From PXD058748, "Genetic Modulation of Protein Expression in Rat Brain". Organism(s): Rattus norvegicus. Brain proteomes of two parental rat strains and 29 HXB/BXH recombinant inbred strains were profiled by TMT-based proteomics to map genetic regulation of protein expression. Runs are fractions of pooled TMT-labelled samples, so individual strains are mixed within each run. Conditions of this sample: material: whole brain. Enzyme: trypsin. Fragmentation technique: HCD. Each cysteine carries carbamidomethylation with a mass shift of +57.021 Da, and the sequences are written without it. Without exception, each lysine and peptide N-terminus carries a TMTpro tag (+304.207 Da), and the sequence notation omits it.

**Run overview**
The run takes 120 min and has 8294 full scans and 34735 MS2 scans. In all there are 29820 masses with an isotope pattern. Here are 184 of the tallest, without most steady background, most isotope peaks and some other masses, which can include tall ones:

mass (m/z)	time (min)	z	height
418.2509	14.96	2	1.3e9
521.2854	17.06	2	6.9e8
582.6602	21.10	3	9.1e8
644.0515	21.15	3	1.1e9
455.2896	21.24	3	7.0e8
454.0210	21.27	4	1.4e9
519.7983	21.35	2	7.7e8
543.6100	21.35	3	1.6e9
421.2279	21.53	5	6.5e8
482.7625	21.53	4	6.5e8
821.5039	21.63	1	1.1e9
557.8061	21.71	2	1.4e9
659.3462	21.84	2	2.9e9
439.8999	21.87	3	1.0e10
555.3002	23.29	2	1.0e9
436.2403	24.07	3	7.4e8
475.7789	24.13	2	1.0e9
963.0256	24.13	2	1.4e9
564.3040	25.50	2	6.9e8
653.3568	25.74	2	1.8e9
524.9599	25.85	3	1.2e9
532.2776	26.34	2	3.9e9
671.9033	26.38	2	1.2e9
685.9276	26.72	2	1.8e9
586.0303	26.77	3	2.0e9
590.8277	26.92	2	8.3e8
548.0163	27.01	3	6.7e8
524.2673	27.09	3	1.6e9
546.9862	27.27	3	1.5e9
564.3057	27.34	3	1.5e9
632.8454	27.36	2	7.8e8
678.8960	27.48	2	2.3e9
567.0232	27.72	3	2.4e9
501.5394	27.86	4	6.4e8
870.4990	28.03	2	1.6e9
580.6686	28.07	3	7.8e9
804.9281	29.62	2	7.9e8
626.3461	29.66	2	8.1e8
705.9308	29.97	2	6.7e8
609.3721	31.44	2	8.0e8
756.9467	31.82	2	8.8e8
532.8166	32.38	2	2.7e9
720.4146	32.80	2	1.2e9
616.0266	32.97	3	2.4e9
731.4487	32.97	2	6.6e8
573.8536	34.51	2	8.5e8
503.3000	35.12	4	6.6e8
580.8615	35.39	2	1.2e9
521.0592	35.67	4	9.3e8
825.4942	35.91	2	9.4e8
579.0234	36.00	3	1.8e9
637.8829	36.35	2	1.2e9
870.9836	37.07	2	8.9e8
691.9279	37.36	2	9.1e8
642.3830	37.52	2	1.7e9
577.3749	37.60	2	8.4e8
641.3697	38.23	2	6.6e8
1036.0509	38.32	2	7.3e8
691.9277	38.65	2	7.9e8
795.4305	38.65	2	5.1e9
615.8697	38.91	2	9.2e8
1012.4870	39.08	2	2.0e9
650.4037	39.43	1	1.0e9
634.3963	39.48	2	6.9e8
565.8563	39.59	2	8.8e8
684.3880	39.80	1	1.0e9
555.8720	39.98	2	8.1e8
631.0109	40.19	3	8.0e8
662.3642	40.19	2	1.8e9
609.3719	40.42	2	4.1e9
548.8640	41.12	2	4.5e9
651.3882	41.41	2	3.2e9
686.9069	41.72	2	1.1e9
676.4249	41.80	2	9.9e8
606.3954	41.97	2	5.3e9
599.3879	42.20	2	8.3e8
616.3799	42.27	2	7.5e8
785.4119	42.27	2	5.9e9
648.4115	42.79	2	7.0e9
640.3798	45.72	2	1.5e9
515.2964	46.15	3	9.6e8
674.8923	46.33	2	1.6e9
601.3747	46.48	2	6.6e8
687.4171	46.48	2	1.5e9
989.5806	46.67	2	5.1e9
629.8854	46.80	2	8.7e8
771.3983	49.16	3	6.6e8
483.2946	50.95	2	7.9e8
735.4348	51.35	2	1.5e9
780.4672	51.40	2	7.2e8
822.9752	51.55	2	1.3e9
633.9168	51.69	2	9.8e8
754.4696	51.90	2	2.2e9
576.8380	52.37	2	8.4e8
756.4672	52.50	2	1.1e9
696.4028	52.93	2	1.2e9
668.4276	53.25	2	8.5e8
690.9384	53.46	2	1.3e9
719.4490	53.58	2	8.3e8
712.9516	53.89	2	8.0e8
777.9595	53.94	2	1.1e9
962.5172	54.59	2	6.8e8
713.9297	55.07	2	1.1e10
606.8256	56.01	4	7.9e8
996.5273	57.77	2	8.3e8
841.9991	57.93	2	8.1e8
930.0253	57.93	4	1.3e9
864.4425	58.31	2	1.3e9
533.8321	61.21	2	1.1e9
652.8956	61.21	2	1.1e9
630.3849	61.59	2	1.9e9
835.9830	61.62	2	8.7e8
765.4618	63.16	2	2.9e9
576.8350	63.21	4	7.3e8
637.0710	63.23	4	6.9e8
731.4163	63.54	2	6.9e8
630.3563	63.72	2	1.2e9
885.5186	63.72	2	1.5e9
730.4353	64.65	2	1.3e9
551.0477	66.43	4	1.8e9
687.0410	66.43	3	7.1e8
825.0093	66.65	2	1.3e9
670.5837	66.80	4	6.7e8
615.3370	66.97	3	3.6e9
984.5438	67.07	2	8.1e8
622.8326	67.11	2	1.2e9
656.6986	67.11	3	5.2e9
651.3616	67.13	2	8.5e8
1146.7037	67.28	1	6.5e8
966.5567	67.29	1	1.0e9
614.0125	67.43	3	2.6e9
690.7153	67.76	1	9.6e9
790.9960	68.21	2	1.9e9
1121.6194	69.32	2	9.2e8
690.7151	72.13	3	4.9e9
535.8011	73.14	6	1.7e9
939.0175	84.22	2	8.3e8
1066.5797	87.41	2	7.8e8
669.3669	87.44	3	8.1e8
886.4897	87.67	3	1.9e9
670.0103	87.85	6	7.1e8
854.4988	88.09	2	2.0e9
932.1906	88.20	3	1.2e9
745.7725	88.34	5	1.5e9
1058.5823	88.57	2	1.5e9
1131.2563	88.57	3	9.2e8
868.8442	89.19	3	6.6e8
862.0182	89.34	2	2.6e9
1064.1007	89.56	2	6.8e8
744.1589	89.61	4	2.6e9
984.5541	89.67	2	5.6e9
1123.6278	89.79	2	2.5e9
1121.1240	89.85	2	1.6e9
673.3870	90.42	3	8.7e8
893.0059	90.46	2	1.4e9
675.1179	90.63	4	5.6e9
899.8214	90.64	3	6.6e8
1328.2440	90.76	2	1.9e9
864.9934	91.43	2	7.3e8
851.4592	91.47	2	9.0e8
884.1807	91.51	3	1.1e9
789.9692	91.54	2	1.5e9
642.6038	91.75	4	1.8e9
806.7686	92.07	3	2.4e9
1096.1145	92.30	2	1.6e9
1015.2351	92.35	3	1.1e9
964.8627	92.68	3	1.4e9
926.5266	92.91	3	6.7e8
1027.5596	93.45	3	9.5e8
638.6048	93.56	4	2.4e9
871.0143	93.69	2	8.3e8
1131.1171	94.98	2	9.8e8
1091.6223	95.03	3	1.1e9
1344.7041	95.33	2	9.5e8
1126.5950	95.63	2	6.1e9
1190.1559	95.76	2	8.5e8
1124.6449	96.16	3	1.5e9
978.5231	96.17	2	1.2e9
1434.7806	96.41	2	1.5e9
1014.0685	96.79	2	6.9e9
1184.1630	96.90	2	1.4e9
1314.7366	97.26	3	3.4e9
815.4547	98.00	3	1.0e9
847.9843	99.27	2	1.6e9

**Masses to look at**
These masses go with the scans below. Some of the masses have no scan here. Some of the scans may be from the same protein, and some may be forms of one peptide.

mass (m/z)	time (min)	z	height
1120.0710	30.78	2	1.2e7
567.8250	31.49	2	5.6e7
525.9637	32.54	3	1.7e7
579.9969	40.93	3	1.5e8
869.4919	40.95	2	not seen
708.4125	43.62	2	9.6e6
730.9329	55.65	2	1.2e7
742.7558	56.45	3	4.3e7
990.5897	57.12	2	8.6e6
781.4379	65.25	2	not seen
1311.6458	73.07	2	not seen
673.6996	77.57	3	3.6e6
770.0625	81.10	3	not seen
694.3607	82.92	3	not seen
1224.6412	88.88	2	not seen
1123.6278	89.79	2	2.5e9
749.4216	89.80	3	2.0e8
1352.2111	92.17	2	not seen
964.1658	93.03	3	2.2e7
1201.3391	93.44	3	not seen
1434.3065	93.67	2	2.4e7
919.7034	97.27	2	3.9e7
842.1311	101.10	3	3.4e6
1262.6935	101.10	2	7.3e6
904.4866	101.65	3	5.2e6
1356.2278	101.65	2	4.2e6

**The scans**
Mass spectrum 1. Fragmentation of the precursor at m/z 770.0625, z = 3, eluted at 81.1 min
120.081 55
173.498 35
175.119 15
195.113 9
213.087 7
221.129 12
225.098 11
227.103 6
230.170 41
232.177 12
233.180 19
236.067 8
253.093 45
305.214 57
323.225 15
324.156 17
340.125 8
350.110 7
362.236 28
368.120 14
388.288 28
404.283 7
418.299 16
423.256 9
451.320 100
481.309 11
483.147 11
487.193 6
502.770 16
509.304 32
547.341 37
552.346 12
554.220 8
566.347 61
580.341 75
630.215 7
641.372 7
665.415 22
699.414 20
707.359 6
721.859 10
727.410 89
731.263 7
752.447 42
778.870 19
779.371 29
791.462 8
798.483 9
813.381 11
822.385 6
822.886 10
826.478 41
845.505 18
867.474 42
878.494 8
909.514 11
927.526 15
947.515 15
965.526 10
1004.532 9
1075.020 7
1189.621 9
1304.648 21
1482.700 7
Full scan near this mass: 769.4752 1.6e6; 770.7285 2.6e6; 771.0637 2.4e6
Peak assignments:
y1: 451.320
y2: 566.347
y3: 665.415
y4: 752.447
y5: 867.474
y6: 1004.532
y6(2+): 502.770
y10: 1482.700
b1: 362.236
b2: 509.304
b3: 580.341
b4: 727.410
b5: 826.478
b6: 927.526
b8: 1189.621
b9: 1304.648
b11(2+): 778.870
b12(2+): 822.385
b6-H2O: 909.514
b12-H2O(2+): 813.381
a2: 481.309
a3: 552.346
a4: 699.414
a5: 798.483
internal DH-CO: 225.098
internal DH: 253.093
internal HDS: 340.125
internal DDH: 368.120
internal DDHD: 483.147
F immonium: 120.081
whole tag: 305.214
b11(2+) isotope: 779.371
b12(2+) isotope: 822.886
Proposed peptide: GFAFVTFDDHDSVDK
Probability: 0.99
Not ruled out: nothing close
From: Heterogeneous nuclear ribonucleoprotein A1 (Hnrnpa1, P04256)

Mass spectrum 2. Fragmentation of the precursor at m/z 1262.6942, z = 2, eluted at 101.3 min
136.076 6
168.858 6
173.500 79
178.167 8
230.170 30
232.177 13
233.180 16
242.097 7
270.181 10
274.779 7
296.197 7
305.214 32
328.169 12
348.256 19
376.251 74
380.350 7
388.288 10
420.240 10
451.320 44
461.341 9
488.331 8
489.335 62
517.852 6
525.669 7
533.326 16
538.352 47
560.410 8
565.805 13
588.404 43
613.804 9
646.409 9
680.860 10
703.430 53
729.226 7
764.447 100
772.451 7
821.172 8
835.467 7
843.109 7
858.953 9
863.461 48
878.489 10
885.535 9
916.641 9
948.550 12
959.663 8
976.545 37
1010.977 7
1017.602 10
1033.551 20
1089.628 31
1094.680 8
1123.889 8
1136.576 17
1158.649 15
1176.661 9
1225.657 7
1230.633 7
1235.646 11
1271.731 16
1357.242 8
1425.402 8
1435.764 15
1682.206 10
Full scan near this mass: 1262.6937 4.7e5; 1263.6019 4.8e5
Peak assignments:
y1: 451.320
y2: 538.352
y4: 764.447
y5: 878.489
y7: 1136.576
y8: 1235.646
y10: 1435.764
b1: 376.251
b2: 489.335
b3: 588.404
b4: 703.430
b5: 863.461
b6: 976.545
b7: 1089.628
b8: 1176.661
b8-H2O: 1158.649
b9-H2O: 1271.731
a1: 348.256
a2: 461.341
a3: 560.410
a5: 835.467
a6: 948.550
whole tag: 305.214
Proposed peptide: AIVDCIISIVEENPESK
Probability: 0.99
Not ruled out: nothing close
From: Coatomer subunit gamma-2 (Copg2, D4ABY2)

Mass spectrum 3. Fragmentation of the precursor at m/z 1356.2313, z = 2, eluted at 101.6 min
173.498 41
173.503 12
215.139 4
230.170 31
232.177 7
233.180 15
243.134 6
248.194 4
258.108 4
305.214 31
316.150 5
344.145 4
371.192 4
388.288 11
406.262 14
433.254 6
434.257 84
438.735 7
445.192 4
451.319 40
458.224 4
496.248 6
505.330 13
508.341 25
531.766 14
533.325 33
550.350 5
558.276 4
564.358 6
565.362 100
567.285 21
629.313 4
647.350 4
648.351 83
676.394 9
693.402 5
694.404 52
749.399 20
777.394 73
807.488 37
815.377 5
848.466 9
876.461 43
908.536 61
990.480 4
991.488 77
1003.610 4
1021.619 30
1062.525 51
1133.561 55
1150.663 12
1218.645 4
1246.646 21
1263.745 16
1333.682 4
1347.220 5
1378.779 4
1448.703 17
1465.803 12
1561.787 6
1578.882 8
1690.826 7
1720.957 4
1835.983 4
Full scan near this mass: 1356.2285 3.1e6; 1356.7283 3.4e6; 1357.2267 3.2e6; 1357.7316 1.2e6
Peak assignments:
y1: 451.319
y2: 508.341
y3: 565.362
y4: 694.404
y5: 807.488
y6: 908.536
y7: 1021.619
y8: 1150.663
y9: 1263.745
y10: 1378.779
y11: 1465.803
y12: 1578.882
y14: 1720.957
y15: 1835.983
b1: 434.257
b2: 533.325
b3: 648.351
b4: 777.394
b5: 876.461
b6: 991.488
b7: 1062.525
b8: 1133.561
b9: 1246.646
b10: 1333.682
b11: 1448.703
b12: 1561.787
b13: 1690.826
y4-H2O: 676.394
y7-H2O: 1003.610
a1: 406.262
a2: 505.330
a4: 749.399
a5: 848.466
a9: 1218.645
precursor-H2O(2+): 1347.220
internal IT: 215.139
internal LE: 243.134
internal DAA: 258.108
internal LSD: 316.150
internal VDE: 344.145
internal DAAL: 371.192
internal SDLE: 445.192
whole tag: 305.214
Proposed peptide: EVDEVDAALSDLEITLEGGK
Probability: 0.99
Not ruled out: nothing close
From: FERM domain containing kindlin 2 (Fermt2, A0A8I6G699)

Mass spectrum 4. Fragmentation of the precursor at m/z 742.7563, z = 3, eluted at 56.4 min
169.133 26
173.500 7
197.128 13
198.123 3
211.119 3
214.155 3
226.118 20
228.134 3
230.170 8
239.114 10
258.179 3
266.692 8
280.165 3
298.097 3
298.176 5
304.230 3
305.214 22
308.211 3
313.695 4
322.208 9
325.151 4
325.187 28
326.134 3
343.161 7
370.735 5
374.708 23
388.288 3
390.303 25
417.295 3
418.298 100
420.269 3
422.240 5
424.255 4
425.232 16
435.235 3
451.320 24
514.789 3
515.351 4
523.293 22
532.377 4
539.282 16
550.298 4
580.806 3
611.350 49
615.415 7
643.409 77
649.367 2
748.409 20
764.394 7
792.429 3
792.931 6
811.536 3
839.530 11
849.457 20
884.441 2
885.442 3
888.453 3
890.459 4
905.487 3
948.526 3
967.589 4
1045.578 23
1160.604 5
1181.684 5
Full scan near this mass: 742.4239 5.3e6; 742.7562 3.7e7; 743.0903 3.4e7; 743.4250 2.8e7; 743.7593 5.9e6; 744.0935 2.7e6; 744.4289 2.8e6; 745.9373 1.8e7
Peak assignments:
y1: 451.320
y2: 611.350
y3: 748.409
y3(2+): 374.708
y4: 849.457
y4(2+): 425.232
y5: 948.526
y6: 1045.578
y6(2+): 523.293
y7: 1160.604
y7(2+): 580.806
y11(2+): 792.429
b1: 418.298
b2: 515.351
b3: 643.409
b5: 839.530
b6: 967.589
b8: 1181.684
a1: 390.303
a3: 615.415
a5: 811.536
internal PV-CO: 169.133
internal PV: 197.128
internal PQ-CO: 198.123
internal TH-CO: 211.119
internal PQ: 226.118
internal VQ: 228.134
internal TH: 239.114
internal PVT-H2O: 280.165
internal HC: 298.097
internal PVT: 298.176
internal QPV: 325.187
internal QVD: 343.161
internal PQPV: 422.240
internal PVQV: 424.255
internal PVTH: 435.235
internal PVQVD: 539.282
internal PQPVQ: 550.298
internal PQPVQV: 649.367
whole tag: 305.214
y11(2+) isotope: 792.931
Proposed peptide: LPQPVQVDPVTHCK
Probability: 0.99
Not ruled out: nothing close
From: Integrin beta-1 (Itgb1, P49134)

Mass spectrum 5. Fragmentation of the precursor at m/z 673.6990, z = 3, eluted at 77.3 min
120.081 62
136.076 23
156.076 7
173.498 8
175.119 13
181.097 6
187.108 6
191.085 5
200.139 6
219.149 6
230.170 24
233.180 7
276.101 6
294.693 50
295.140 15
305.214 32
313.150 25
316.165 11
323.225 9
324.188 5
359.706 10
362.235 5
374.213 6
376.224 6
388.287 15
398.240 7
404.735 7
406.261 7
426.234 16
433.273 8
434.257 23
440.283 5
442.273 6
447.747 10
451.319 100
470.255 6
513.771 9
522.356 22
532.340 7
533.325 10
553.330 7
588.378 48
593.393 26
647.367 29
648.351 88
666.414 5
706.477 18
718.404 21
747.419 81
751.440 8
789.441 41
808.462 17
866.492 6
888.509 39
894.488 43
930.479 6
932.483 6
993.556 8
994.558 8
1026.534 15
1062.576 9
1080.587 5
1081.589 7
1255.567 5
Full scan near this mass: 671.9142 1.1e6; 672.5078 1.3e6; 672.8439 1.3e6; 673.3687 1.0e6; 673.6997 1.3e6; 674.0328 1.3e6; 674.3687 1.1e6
Peak assignments:
y1: 451.319
y2: 588.378
y2(2+): 294.693
y3: 751.440
y3(2+): 376.224
y4: 808.462
y4(2+): 404.735
y5(2+): 470.255
y6: 1026.534
y6(2+): 513.771
b1: 434.257
b2: 533.325
b3: 648.351
b4: 747.419
b5: 894.488
b6: 993.556
b7: 1080.587
b7-H2O: 1062.576
a1: 406.261
a5: 866.492
internal VS: 187.108
internal SMG: 276.101
F immonium: 120.081
Y immonium: 136.076
whole tag: 305.214
b6 isotope: 994.558
b7 isotope: 1081.589
Proposed peptide: EVDVFVSMGYHK
Probability: 0.99
Not ruled out: nothing close
From: Hyaluronan and proteoglycan link protein 1 (Hapln1, P03994)

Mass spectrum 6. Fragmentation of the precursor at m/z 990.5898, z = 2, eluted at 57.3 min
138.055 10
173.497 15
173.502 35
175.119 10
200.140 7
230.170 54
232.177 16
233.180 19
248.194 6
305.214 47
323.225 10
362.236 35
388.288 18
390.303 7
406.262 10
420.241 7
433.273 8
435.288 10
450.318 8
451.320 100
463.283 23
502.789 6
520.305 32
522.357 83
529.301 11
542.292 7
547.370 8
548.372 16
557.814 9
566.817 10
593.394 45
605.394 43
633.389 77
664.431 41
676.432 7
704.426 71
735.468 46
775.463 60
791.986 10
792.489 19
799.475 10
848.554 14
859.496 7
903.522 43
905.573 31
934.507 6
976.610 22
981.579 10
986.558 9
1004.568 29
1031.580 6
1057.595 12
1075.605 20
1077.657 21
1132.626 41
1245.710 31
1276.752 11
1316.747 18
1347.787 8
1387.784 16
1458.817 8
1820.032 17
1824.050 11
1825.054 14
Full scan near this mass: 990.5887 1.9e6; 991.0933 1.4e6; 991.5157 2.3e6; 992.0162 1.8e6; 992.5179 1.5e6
Peak assignments:
y1: 451.320
y2: 522.357
y3: 593.394
y4: 664.431
y5: 735.468
y6: 848.554
y7: 905.573
y8: 976.610
y9: 1077.657
y11: 1276.752
y12: 1347.787
b1: 362.236
b2: 463.283
b3: 520.305
b4: 633.389
b5: 704.426
b6: 775.463
b7: 903.522
b8: 1004.568
b9: 1075.605
b10: 1132.626
b11: 1245.710
b12: 1316.747
b13: 1387.784
b14: 1458.817
b8-H2O: 986.558
b9-H2O: 1057.595
a2: 435.288
a4: 605.394
a5: 676.432
precursor-H2O(2+): 981.579
whole tag: 305.214
Proposed peptide: GTGIAAQTAGIAAAAK
Probability: 0.99
Not ruled out: nothing close
From: Mitochondrial ribosomal protein S11 (Mrps11, D4A040)

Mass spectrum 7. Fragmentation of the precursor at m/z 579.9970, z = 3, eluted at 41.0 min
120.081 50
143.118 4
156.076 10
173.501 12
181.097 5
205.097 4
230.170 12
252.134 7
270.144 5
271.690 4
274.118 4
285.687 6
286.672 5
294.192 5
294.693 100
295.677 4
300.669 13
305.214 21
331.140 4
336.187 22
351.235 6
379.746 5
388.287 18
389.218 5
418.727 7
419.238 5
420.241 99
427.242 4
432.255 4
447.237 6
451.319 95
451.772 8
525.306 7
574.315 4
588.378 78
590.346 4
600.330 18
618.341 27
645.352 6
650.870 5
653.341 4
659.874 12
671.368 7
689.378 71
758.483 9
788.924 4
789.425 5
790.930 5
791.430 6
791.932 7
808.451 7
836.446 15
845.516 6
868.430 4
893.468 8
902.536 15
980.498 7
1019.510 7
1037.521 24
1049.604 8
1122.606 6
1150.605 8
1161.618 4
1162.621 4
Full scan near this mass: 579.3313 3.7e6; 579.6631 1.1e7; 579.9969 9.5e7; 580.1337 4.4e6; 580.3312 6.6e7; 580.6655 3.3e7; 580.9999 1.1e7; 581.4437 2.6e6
Peak assignments:
y1: 451.319
y2: 588.378
y2(2+): 294.693
y3(2+): 351.235
y4: 758.483
y4(2+): 379.746
y5: 845.516
y6: 902.536
y6(2+): 451.772
y7: 1049.604
y7(2+): 525.306
y10(2+): 659.874
b1: 420.241
b3: 618.341
b4: 689.378
b5: 836.446
b6: 893.468
b7: 980.498
b8: 1037.521
b9: 1150.605
y10-H2O(2+): 650.870
b3-H2O: 600.330
b4-H2O: 671.368
b8-H2O: 1019.510
a3: 590.346
a5: 808.451
a9: 1122.606
internal FG: 205.097
internal PTA-H2O: 252.134
internal PTA: 270.144
F immonium: 120.081
whole tag: 305.214
Proposed peptide: DPTAFGSGIHK
Probability: 0.99
Not ruled out: nothing close
From: Hyaluronan and proteoglycan link protein 1 (Hapln1, P03994)

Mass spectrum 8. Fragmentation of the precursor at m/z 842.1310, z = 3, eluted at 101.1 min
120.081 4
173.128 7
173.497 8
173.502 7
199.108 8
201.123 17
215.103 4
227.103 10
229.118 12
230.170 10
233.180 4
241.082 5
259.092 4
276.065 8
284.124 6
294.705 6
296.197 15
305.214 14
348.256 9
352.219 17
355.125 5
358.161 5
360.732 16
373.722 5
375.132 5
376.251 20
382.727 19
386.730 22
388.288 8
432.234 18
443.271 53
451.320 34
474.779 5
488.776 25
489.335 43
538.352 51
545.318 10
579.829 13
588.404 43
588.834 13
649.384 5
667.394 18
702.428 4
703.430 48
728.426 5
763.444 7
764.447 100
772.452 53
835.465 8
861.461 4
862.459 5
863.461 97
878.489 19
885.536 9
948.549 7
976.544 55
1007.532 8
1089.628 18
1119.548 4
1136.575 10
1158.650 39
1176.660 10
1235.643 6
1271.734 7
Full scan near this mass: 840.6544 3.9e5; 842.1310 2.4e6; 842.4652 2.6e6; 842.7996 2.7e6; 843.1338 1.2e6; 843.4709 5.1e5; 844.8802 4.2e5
Same neutral mass as scan 2, at another charge and at about the same time. The peaks in common include scan 2's b7, b8, y1, y2, y4, y5, y7 and y8.
Peak assignments:
y1: 451.320
y2: 538.352
y3: 667.394
y4: 764.447
y4(2+): 382.727
y5: 878.489
y6: 1007.532
y7: 1136.575
y8: 1235.643
b1: 376.251
b2: 489.335
b3: 588.404
b4: 703.430
b5: 863.461
b6: 976.544
b7: 1089.628
b8: 1176.660
y3-H2O: 649.384
y4-H2O(2+): 373.722
y5-NH3: 861.461
y7-NH3: 1119.548
b8-H2O: 1158.650
b9-H2O: 1271.734
a1: 348.256
a5: 835.465
a6: 948.549
internal IS-CO: 173.128
internal PE-CO: 199.108
internal IS: 201.123
internal VD: 215.103
internal PE: 227.103
internal VE: 229.118
internal EE-H2O: 241.082
internal EE: 259.092
internal DC: 276.065
internal VEE: 358.161
internal VDC: 375.132
whole tag: 305.214
Proposed peptide: AIVDCIISIVEENPESK
Probability: 0.99
Not ruled out: nothing close
From: Coatomer subunit gamma-2 (Copg2, D4ABY2)

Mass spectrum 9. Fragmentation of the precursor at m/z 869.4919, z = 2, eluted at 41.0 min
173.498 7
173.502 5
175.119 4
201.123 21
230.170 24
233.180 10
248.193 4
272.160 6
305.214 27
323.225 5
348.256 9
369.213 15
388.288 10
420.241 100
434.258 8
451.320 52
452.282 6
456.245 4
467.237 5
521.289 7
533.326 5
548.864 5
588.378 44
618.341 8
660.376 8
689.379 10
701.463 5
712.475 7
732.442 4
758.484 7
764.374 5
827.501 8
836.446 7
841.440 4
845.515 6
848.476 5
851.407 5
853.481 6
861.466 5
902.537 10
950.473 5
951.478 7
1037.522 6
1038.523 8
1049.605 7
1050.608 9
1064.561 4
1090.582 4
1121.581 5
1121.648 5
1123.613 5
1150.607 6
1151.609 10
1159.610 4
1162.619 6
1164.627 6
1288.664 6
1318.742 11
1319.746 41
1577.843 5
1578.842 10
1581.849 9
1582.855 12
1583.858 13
Same neutral mass as scan 7, in a different charge state and at about the same time. Shared peaks include that scan's b8, b9, y1, y2, y4, y5, y6 and y7.
Peak assignments:
y1: 451.320
y2: 588.378
y3: 701.463
y4: 758.484
y5: 845.515
y6: 902.537
y7: 1049.605
y10: 1318.742
b1: 420.241
b3: 618.341
b4: 689.379
b5: 836.446
b8: 1037.522
b9: 1150.607
y5-H2O: 827.501
whole tag: 305.214
Proposed peptide: DPTAFGSGIHK
Probability: 0.99
Not ruled out: nothing close
From: Hyaluronan and proteoglycan link protein 1 (Hapln1, P03994)

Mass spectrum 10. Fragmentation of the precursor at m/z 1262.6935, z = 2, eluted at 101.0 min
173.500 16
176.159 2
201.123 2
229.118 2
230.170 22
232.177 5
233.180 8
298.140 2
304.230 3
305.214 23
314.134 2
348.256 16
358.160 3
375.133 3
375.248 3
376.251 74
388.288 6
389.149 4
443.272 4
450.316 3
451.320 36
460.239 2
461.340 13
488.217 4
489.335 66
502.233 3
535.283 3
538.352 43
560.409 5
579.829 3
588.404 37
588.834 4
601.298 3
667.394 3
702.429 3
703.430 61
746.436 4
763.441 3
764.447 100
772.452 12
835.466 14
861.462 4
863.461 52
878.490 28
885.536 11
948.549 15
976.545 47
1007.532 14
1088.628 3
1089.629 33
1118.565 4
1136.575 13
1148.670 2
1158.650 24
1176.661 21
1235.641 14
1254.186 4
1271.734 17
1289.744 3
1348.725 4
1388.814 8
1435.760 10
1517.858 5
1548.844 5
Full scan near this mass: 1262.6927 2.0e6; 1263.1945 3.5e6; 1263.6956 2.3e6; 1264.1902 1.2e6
The same neutral mass as scan 8, in a different charge state and at about the same time. The peaks in common include scan 8's y1, y2, y3, y4, y5, y6, y7 and y8.
Peak assignments:
y1: 451.320
y2: 538.352
y3: 667.394
y4: 764.447
y5: 878.490
y6: 1007.532
y7: 1136.575
y8: 1235.641
y9: 1348.725
y10: 1435.760
y11: 1548.844
b1: 376.251
b2: 489.335
b3: 588.404
b4: 703.430
b5: 863.461
b6: 976.545
b7: 1089.629
b8: 1176.661
b9: 1289.744
b10: 1388.814
b11: 1517.858
y4-H2O: 746.436
y5-NH3: 861.462
y7-H2O: 1118.565
b8-H2O: 1158.650
b9-H2O: 1271.734
a1: 348.256
a2: 461.340
a3: 560.409
a5: 835.466
a6: 948.549
a8: 1148.670
precursor-NH3(2+): 1254.186
internal IS: 201.123
internal VE: 229.118
internal PES: 314.134
internal VEE: 358.160
internal VDC: 375.133
internal DCI: 389.149
internal IVDC: 488.217
internal DCII: 502.233
whole tag: 305.214
Proposed peptide: AIVDCIISIVEENPESK
Probability: 0.99
Not ruled out: nothing close
From: Coatomer subunit gamma-2 (Copg2, D4ABY2)

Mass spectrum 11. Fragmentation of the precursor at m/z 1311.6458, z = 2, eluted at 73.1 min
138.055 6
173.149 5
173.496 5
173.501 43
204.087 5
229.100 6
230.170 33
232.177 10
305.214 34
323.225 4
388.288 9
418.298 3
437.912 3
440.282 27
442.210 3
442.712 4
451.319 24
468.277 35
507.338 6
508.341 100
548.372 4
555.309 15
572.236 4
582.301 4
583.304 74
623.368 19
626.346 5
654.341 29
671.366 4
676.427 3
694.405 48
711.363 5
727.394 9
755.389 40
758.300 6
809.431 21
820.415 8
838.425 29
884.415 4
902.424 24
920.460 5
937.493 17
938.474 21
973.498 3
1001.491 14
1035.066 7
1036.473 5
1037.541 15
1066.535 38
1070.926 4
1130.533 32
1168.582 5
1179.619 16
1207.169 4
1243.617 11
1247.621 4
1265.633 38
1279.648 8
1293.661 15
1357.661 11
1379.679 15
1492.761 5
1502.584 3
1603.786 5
Peak assignments:
y1: 451.319
y2: 508.341
y3: 623.368
y4: 694.405
y5: 809.431
y6: 938.474
y7: 1037.541
y8: 1168.582
y9: 1265.633
y10: 1379.679
y11: 1492.761
b1: 468.277
b2: 583.304
b3: 654.341
b4: 755.389
b5: 902.424
b6: 1001.491
b7: 1130.533
b8: 1243.617
b9: 1357.661
y6-H2O: 920.460
y9-H2O: 1247.621
y12-H2O: 1603.786
b5-CH4SO: 838.425
b5-H2O: 884.415
b6-CH4SO: 937.493
b7-CH4SO: 1066.535
b8-CH4SO: 1179.619
b9-CH4SO: 1293.661
a1: 440.282
a2: 555.309
a3: 626.346
a4: 727.394
a6: 973.498
precursor-CH4SO(2+): 1279.648
internal PM: 229.100
internal NPMV: 442.210
internal PMVED: 572.236
whole tag: 305.214
Proposed peptide: YDATM[+15.9949]VEINPMVEDADGK
Probability: 0.99
Not ruled out: nothing close
From: Succinate--CoA ligase [ADP-forming] subunit beta, mitochondrial (Sucla2, F1LM47)

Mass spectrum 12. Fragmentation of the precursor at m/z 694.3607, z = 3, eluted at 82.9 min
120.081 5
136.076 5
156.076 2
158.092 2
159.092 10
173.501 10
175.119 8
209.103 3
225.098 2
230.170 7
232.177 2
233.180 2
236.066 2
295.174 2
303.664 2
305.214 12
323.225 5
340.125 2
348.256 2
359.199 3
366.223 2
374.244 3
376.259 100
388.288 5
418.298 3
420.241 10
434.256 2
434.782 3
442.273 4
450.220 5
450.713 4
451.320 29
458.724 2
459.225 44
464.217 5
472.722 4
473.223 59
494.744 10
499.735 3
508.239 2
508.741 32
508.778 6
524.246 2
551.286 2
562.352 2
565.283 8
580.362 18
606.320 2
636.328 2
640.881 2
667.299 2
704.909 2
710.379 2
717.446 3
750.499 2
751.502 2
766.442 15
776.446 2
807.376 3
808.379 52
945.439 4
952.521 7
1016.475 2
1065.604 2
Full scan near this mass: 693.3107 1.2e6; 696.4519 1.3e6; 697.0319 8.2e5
Peak assignments:
y1: 451.320
y2: 580.362
y3: 766.442
y4: 952.521
y5: 1065.604
b1: 420.241
b2: 606.320
b4: 808.379
b5: 945.439
b5(2+): 473.223
b6: 1016.475
b6(2+): 508.741
b7(2+): 565.283
y2-H2O: 562.352
b5-H2O(2+): 464.217
b6-H2O(2+): 499.735
internal HA: 209.103
internal SDH: 340.125
W immonium: 159.092
whole tag: 305.214
Proposed peptide: DWSDHALWWEK
Probability: 0.99
Not ruled out: nothing close
From: FERM domain containing kindlin 2 (Fermt2, A0A8I6G699)

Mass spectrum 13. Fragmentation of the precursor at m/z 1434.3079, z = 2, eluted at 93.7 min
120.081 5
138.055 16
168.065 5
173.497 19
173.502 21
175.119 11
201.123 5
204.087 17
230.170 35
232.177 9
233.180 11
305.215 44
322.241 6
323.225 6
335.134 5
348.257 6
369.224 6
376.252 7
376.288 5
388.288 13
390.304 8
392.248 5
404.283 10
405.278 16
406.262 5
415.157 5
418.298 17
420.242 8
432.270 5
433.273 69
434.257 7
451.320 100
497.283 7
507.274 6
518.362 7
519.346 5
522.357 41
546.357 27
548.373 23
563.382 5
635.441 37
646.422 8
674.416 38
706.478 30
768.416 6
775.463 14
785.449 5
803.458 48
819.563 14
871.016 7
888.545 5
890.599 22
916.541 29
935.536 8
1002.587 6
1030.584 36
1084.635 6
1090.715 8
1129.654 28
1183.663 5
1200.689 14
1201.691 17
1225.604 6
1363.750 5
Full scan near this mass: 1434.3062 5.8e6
Peak assignments:
y1: 451.320
y2: 522.357
y3: 635.441
y4: 706.478
y5: 819.563
y6: 890.599
y8: 1090.715
b1: 433.273
b2: 546.357
b3: 674.416
b4: 803.458
b5: 916.541
b6: 1030.584
b7: 1129.654
b8: 1200.689
b9: 1363.750
b4-H2O: 785.449
b8-NH3: 1183.663
a1: 405.278
a2: 518.362
a3: 646.422
a4: 775.463
a5: 888.545
a6: 1002.587
internal TV: 201.123
internal YNG: 335.134
whole tag: 305.215
b8 isotope: 1201.691
Proposed peptide: QLQELNVAYNGAGDTVALALAK
Probability: 0.99
Not ruled out: nothing close
From: NLR family member X1 (Nlrx1, Q5FVQ8)

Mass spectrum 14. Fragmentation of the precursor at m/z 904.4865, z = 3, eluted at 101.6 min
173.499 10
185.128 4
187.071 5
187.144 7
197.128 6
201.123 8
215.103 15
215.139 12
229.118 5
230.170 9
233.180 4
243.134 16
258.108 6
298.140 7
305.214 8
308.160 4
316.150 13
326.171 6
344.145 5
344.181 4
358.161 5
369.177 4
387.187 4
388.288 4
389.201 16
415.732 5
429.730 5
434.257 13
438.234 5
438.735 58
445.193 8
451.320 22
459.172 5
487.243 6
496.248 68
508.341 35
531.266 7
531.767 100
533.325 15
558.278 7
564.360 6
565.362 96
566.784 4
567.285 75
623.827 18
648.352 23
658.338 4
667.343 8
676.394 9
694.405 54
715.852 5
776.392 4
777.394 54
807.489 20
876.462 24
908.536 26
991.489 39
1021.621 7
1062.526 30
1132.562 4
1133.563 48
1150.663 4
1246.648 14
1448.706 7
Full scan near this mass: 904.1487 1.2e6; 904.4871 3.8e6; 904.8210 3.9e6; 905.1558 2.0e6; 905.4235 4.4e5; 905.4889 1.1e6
Same neutral mass as scan 3, in a different charge state and at about the same time. Shared peaks include scan 3's y1, y2, y3, y4, y5, y6, y7 and y8.
Peak assignments:
y1: 451.320
y2: 508.341
y3: 565.362
y4: 694.405
y5: 807.489
y6: 908.536
y7: 1021.621
y8: 1150.663
b1: 434.257
b2: 533.325
b3: 648.352
b4: 777.394
b5: 876.462
b6: 991.489
b7: 1062.526
b8: 1133.563
b9: 1246.648
b11: 1448.706
y4-H2O: 676.394
internal AL: 185.128
internal DA: 187.071
internal IT-CO: 187.144
internal IT-H2O: 197.128
internal LS: 201.123
internal VD: 215.103
internal IT: 215.139
internal EV: 229.118
internal LE: 243.134
internal DAA: 258.108
internal LSD-H2O: 298.140
internal LSD: 316.150
internal EIT-H2O: 326.171
internal VDE: 344.145
internal EIT: 344.181
internal DLE: 358.161
internal ALSD: 387.187
internal SDLE: 445.193
internal DEVD: 459.172
whole tag: 305.214
Proposed peptide: EVDEVDAALSDLEITLEGGK
Probability: 0.99
Not ruled out: nothing close
From: FERM domain containing kindlin 2 (Fermt2, A0A8I6G699)

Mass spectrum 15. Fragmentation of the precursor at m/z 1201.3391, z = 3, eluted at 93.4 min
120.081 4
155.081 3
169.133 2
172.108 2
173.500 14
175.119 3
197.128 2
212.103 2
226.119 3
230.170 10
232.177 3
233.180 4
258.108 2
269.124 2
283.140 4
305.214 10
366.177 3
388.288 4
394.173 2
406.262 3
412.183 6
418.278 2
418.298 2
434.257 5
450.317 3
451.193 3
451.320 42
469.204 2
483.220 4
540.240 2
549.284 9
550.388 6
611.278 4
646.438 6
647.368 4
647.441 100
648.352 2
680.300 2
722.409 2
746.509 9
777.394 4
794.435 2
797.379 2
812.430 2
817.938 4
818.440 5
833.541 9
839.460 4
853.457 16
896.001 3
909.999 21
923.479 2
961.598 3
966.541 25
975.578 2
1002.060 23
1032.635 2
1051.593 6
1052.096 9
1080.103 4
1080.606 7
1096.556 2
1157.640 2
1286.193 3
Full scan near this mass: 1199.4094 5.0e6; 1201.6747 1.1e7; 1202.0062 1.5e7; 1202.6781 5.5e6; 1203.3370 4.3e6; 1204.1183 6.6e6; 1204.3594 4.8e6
Peak assignments:
y1: 451.320
y2: 550.388
y3: 647.441
y4: 746.509
y5: 833.541
y6: 961.598
y7: 1032.635
y12(2+): 722.409
b1: 434.257
b2: 549.284
b3: 648.352
b4: 777.394
b6: 1096.556
b11(2+): 817.938
b12(2+): 853.457
b13(2+): 909.999
b14(2+): 966.541
b15(2+): 1002.060
b16(2+): 1051.593
b17(2+): 1080.103
y18-H2O(2+): 975.578
a1: 406.262
internal GP: 155.081
internal VP-CO: 169.133
internal VP: 197.128
internal GPG: 212.103
internal PGA: 226.119
internal AGE: 258.108
internal GPGA: 283.140
internal PGAGE: 412.183
internal PGAGEA: 483.220
whole tag: 305.214
b11(2+) isotope: 818.440
b16(2+) isotope: 1052.096
b17(2+) isotope: 1080.606
Proposed peptide: EDVEYRPLTLNALLAVGPGAGEAQSVPVK
Probability: 0.99
Not ruled out: nothing close
From: Plexin-B1 (Plxnb1, D3ZDX5)

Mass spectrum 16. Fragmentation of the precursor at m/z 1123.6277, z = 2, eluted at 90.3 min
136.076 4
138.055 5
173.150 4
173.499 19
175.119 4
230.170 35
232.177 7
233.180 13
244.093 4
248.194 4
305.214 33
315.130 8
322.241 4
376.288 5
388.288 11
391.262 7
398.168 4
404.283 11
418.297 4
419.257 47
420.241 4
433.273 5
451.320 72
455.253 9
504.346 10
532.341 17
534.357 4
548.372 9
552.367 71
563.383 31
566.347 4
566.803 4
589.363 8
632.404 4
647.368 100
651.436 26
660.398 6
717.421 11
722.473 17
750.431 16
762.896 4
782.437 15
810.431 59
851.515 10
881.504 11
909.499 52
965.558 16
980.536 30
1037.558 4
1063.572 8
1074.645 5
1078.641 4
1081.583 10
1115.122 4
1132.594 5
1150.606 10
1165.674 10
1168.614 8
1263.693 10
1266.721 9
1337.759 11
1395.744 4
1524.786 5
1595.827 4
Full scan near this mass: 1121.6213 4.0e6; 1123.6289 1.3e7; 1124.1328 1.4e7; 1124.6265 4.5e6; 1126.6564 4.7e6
Peak assignments:
y1: 451.320
y2: 552.367
y3: 651.436
y4: 722.473
y5: 851.515
y6: 965.558
y7: 1078.641
y8: 1165.674
y9: 1266.721
y10: 1337.759
b1: 419.257
b2: 532.341
b3: 647.368
b4: 810.431
b5: 909.499
b6: 980.536
b7: 1081.583
b8: 1168.614
b10: 1395.744
b11: 1524.786
b12: 1595.827
y2-H2O: 534.357
b7-H2O: 1063.572
b8-H2O: 1150.606
b9-H2O: 1263.693
a1: 391.262
a2: 504.346
a4: 782.437
a5: 881.504
precursor-NH3(2+): 1115.122
internal NE: 244.093
internal NEA: 315.130
Y immonium: 136.076
whole tag: 305.214
Proposed peptide: NLDYVATSINEAVTK
Probability: 0.99
Not ruled out: nothing close
From: Aspartate aminotransferase, cytoplasmic (Got1, P13221)

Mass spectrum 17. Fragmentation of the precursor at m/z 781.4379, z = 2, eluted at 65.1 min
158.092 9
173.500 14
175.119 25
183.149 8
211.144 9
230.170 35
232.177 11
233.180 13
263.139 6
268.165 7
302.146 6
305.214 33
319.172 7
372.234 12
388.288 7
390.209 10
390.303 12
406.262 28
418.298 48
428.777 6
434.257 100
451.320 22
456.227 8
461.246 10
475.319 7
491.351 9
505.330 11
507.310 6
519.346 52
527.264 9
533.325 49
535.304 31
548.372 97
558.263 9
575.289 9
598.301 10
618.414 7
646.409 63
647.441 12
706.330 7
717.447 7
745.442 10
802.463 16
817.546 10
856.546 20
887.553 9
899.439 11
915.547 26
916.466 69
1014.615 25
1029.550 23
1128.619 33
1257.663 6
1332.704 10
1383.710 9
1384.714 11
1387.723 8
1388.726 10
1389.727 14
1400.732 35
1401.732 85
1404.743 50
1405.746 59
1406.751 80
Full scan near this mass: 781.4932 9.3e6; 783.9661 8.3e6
Peak assignments:
y1: 175.119
y3: 319.172
y4: 390.209
y5: 461.246
y6: 575.289
y7: 706.330
y9: 916.466
y10: 1029.550
y11: 1128.619
b1: 434.257
b2: 533.325
b3: 646.409
b5: 856.546
y1-NH3: 158.092
y3-NH3: 302.146
y6-NH3: 558.263
y9-NH3: 899.439
a1: 406.262
a2: 505.330
a3: 618.414
internal PLMN: 456.227
internal PLMNA: 527.264
internal PLMNAA: 598.301
whole tag: 305.214
Proposed peptide: EVLPLMNAAGSR
Probability: 0.99
Not ruled out: nothing close
From: NLR family member X1 (Nlrx1, Q5FVQ8)
Another precursor seems to contribute: ETPIGLVPK (2+), giving y1 451.320, b2 535.304, y2 548.372, y3 647.441, b4 745.442, b5 802.463, y5 817.546, b6 915.547, b7 1014.615

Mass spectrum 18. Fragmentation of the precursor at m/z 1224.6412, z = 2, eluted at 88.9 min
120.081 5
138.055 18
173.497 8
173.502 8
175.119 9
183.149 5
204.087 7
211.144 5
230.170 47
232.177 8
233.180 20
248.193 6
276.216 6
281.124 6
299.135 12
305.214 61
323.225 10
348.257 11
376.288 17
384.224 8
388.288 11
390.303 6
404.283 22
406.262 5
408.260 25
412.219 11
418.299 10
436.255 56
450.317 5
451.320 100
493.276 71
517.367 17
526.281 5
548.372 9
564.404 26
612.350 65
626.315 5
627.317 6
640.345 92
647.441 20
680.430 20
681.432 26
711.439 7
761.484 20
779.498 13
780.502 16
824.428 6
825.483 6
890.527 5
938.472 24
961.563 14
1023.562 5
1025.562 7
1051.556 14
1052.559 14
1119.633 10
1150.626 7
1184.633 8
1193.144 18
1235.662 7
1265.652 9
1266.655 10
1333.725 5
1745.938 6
Peak assignments:
y1: 451.320
y2: 564.404
y3: 711.439
y4: 825.483
y6: 1025.562
b1: 436.255
b2: 493.276
b3: 640.345
b5: 824.428
b6: 938.472
b7: 1051.556
b8: 1150.626
b9: 1265.652
y3-CH4SO: 647.441
y4-CH4SO: 761.484
y5-CH4SO: 890.527
y6-CH4SO: 961.563
y8-CH4SO: 1119.633
y10-CH4SO: 1333.725
a1: 408.260
a3: 612.350
a7: 1023.562
internal PSN-H2O: 281.124
internal PSN: 299.135
internal PSNI: 412.219
internal PSNIVD: 626.315
F immonium: 120.081
whole tag: 305.214
b7 isotope: 1052.559
b9 isotope: 1266.655
Proposed peptide: MGFPSNIVDSAAENM[+15.9949]IK
Probability: 0.99
Not ruled out: nothing close
From: Succinate--CoA ligase [ADP-forming] subunit beta, mitochondrial (Sucla2, F1LM47)

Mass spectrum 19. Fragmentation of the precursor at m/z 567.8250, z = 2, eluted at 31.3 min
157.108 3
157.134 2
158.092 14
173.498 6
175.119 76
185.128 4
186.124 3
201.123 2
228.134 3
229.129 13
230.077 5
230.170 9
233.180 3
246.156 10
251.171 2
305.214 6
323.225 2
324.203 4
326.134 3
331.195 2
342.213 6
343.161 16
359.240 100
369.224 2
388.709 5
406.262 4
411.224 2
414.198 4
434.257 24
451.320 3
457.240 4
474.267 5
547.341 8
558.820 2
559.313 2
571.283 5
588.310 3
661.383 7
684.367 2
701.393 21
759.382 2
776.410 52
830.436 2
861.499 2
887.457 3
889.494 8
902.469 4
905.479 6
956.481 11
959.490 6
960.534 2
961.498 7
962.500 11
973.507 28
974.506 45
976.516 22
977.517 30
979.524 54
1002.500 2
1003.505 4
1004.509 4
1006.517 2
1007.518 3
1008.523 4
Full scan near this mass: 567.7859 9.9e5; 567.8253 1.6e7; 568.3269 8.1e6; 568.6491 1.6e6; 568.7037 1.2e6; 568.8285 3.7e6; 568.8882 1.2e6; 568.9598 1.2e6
Peak assignments:
y1: 175.119
y2: 246.156
y3: 359.240
y4: 474.267
y5: 588.310
y6: 701.393
b1: 434.257
b2: 547.341
b3: 661.383
b4: 776.410
b5: 889.494
b6: 960.534
y1-H2O: 157.108
y1-NH3: 158.092
y2-NH3: 229.129
y3-NH3: 342.213
y4-NH3: 457.240
y5-NH3: 571.283
y6-NH3: 684.367
b4-NH3: 759.382
a1: 406.262
a5: 861.499
precursor-H2O(2+): 558.820
precursor-NH3(2+): 559.313
internal LA-CO: 157.134
internal LA: 185.128
internal LN: 228.134
internal ND: 230.077
internal LND: 343.161
internal NDLA: 414.198
whole tag: 305.214
Proposed peptide: ELNDLAR
Probability: 0.99
Not ruled out: nothing close
From: Ubiquitin-conjugating enzyme E2 D2 (Ube2d2, P62839)

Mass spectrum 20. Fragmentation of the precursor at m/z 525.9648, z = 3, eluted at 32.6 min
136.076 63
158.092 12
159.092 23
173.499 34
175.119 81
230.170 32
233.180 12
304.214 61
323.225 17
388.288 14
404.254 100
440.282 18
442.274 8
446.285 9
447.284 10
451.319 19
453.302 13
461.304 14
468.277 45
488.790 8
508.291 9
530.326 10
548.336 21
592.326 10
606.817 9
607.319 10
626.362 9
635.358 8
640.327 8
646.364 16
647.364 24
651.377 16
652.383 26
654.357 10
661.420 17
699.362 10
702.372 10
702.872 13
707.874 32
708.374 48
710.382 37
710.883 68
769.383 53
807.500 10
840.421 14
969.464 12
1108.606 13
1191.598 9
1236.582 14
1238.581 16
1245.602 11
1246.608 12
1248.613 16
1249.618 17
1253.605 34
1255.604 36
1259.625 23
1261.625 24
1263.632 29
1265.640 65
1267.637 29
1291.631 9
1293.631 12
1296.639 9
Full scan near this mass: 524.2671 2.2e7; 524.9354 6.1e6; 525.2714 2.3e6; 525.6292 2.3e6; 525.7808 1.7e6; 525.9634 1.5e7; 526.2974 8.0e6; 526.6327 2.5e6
Peak assignments:
y1: 175.119
y2(2+): 304.214
y4: 807.500
y4(2+): 404.254
y6: 1108.606
b1: 468.277
b2: 654.357
b3: 769.383
b4: 840.421
b5: 969.464
y1-NH3: 158.092
a1: 440.282
a2: 626.362
Y immonium: 136.076
W immonium: 159.092
Proposed peptide: YWDAEKR
Probability: 0.98
Not ruled out: nothing close
From: Aspartate aminotransferase, cytoplasmic (Got1, P13221)

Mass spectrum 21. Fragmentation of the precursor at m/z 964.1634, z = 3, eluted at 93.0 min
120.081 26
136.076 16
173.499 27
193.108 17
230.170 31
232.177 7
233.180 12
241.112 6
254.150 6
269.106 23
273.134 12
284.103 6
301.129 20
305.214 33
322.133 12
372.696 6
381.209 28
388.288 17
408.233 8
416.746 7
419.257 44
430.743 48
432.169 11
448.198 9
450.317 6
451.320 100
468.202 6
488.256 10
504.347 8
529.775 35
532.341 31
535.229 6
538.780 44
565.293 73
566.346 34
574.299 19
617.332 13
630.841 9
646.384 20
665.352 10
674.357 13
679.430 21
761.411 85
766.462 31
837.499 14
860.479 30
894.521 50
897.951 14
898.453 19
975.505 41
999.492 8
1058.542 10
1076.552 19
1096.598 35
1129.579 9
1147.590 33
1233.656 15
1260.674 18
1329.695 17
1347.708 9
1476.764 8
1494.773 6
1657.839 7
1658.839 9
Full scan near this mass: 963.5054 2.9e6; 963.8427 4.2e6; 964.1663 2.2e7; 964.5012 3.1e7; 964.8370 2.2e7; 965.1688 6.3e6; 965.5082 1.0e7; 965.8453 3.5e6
Peak assignments:
y1: 451.320
y2: 566.346
y3: 679.430
y4: 766.462
y5: 837.499
y6: 894.521
y8: 1096.598
y9: 1233.656
y9(2+): 617.332
b1: 419.257
b2: 532.341
b3: 646.384
b4: 761.411
b5: 860.479
b6: 975.505
b7: 1076.552
b8: 1147.590
b9: 1260.674
b10: 1347.708
b11: 1494.773
b12: 1657.839
b13(2+): 897.951
b7-H2O: 1058.542
b8-H2O: 1129.579
b10-H2O: 1329.695
b11-H2O: 1476.764
a2: 504.347
internal HM-CO: 241.112
internal HM: 269.106
internal YH-CO: 273.134
internal YH: 301.129
internal YHM: 432.169
internal FYH: 448.198
internal SFYH: 535.229
F immonium: 120.081
Y immonium: 136.076
whole tag: 305.214
b13(2+) isotope: 898.453
b12 isotope: 1658.839
Proposed peptide: NINDVDTALSFYHMAGASLDK
Probability: 0.99
Not ruled out: nothing close
From: Calcium uptake protein 1, mitochondrial (Micu1, Q6P6Q9)

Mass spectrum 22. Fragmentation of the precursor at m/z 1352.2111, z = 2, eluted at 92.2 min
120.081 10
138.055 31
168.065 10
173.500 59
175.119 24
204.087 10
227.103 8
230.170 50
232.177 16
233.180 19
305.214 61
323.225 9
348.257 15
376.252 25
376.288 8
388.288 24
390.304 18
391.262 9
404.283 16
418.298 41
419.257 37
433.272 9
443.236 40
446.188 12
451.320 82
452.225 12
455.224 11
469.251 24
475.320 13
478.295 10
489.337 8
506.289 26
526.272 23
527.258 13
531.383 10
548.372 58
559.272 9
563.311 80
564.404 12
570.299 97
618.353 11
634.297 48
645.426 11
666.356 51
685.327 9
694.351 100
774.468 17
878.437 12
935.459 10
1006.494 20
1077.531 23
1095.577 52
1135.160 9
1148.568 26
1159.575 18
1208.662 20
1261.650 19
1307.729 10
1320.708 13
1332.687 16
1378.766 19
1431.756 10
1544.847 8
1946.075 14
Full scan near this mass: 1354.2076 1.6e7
Peak assignments:
y1: 175.119
y5: 634.297
y10: 1159.575
b1: 419.257
b2: 506.289
b3: 563.311
b4: 694.351
b6: 878.437
b7: 935.459
b8: 1006.494
b9: 1077.531
b10: 1148.568
b11: 1261.650
b12: 1332.687
b13: 1431.756
b14: 1544.847
y4-CH4SO: 469.251
y5-CH4SO: 570.299
y6-CH4SO: 685.327
y10-CH4SO: 1095.577
y11-CH4SO: 1208.662
y12-CH4SO: 1307.729
y13-CH4SO: 1378.766
y20-CH4SO: 1946.075
a1: 391.262
a2: 478.295
a4: 666.356
internal PSGAAA: 455.224
whole tag: 305.214
Proposed peptide: NSGMPSGAAAIAVLPVTLDTPM[+15.9949]NR
Probability: 0.99
Not ruled out: nothing close
From: Dihydropteridine reductase (Qdpr, P11348)

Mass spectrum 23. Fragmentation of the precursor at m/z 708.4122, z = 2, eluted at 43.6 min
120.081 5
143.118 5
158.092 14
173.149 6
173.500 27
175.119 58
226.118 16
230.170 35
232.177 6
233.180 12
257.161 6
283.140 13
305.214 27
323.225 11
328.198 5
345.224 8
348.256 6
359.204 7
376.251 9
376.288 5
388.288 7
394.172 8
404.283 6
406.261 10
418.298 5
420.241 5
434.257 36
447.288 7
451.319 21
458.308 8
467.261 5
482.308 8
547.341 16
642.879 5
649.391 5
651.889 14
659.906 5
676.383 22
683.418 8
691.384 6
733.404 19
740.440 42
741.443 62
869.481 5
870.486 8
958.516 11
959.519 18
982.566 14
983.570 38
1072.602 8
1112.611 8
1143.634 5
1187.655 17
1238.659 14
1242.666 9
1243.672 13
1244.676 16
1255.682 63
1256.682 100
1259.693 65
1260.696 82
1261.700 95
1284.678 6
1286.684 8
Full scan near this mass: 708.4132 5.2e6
Peak assignments:
y1: 175.119
y3: 345.224
y4: 458.308
y6: 683.418
y7: 740.440
y8: 869.481
y9: 982.566
b1: 434.257
b2: 547.341
b3: 676.383
b4: 733.404
b6: 958.516
y1-NH3: 158.092
y2-NH3: 257.161
y3-NH3: 328.198
a1: 406.261
internal GPQ: 283.140
whole tag: 305.214
Proposed peptide: ELEGPQIAVR
Probability: 0.99
Not ruled out: nothing close
From: ADP-ribosylation factor-binding protein GGA3 (Gga3, A0A0G2JV04)

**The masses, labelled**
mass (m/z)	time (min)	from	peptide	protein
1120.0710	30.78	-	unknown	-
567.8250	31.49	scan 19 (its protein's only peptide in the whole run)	ELNDLAR	Ube2d2 (rests on one peptide)
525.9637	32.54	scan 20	YWDAEKR	Got1
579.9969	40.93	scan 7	DPTAFGSGIHK	Hapln1
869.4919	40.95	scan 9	DPTAFGSGIHK	Hapln1
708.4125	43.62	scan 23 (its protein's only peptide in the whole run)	ELEGPQIAVR	Gga3 (rests on one peptide)
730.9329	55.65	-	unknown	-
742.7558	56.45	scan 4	LPQPVQVDPVTHCK	Itgb1
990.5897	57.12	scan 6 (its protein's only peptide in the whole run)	GTGIAAQTAGIAAAAK	Mrps11 (rests on one peptide)
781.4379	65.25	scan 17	EVLPLMNAAGSR	Nlrx1
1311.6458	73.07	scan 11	YDATM[+15.9949]VEINPMVEDADGK	Sucla2
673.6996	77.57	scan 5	EVDVFVSMGYHK	Hapln1
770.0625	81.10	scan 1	GFAFVTFDDHDSVDK	Hnrnpa1
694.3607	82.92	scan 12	DWSDHALWWEK	Fermt2
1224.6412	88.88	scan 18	MGFPSNIVDSAAENM[+15.9949]IK	Sucla2
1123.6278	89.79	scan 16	NLDYVATSINEAVTK	Got1
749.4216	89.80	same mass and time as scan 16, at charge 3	NLDYVATSINEAVTK	Got1
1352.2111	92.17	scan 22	NSGMPSGAAAIAVLPVTLDTPM[+15.9949]NR	Qdpr
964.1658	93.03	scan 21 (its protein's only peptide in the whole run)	NINDVDTALSFYHMAGASLDK	Micu1 (rests on one peptide)
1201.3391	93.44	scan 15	EDVEYRPLTLNALLAVGPGAGEAQSVPVK	Plxnb1
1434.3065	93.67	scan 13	QLQELNVAYNGAGDTVALALAK	Nlrx1
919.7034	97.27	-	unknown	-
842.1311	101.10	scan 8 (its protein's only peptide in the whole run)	AIVDCIISIVEENPESK	Copg2 (rests on one peptide)
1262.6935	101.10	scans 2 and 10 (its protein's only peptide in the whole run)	AIVDCIISIVEENPESK	Copg2 (rests on one peptide)
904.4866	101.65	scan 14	EVDEVDAALSDLEITLEGGK	Fermt2
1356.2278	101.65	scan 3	EVDEVDAALSDLEITLEGGK	Fermt2

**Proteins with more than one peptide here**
- Scans 3, 12 and 14: 2 peptides of FERM domain containing kindlin 2 (Fermt2, A0A8I6G699). These scans cover residues 293-303 and 589-608 of its 927 residues.
- Scans 5, 7 and 9: 2 peptides of Hyaluronan and proteoglycan link protein 1 (Hapln1, P03994). These scans cover residues 66-76 and 91-102 of its 354 residues.
- Scans 11 and 18: 2 peptides of Succinate--CoA ligase [ADP-forming] subunit beta, mitochondrial (Sucla2, F1LM47). These scans cover residues 211-227 and 235-252 of its 448 residues.
- Scans 13 and 17: 2 peptides of NLR family member X1 (Nlrx1, Q5FVQ8). These scans cover residues 223-234 and 834-855 of its 973 residues.
- Scans 16 and 20: 2 peptides of Aspartate aminotransferase, cytoplasmic (Got1, P13221). These scans cover residues 161-167 and 397-411 of its 413 residues.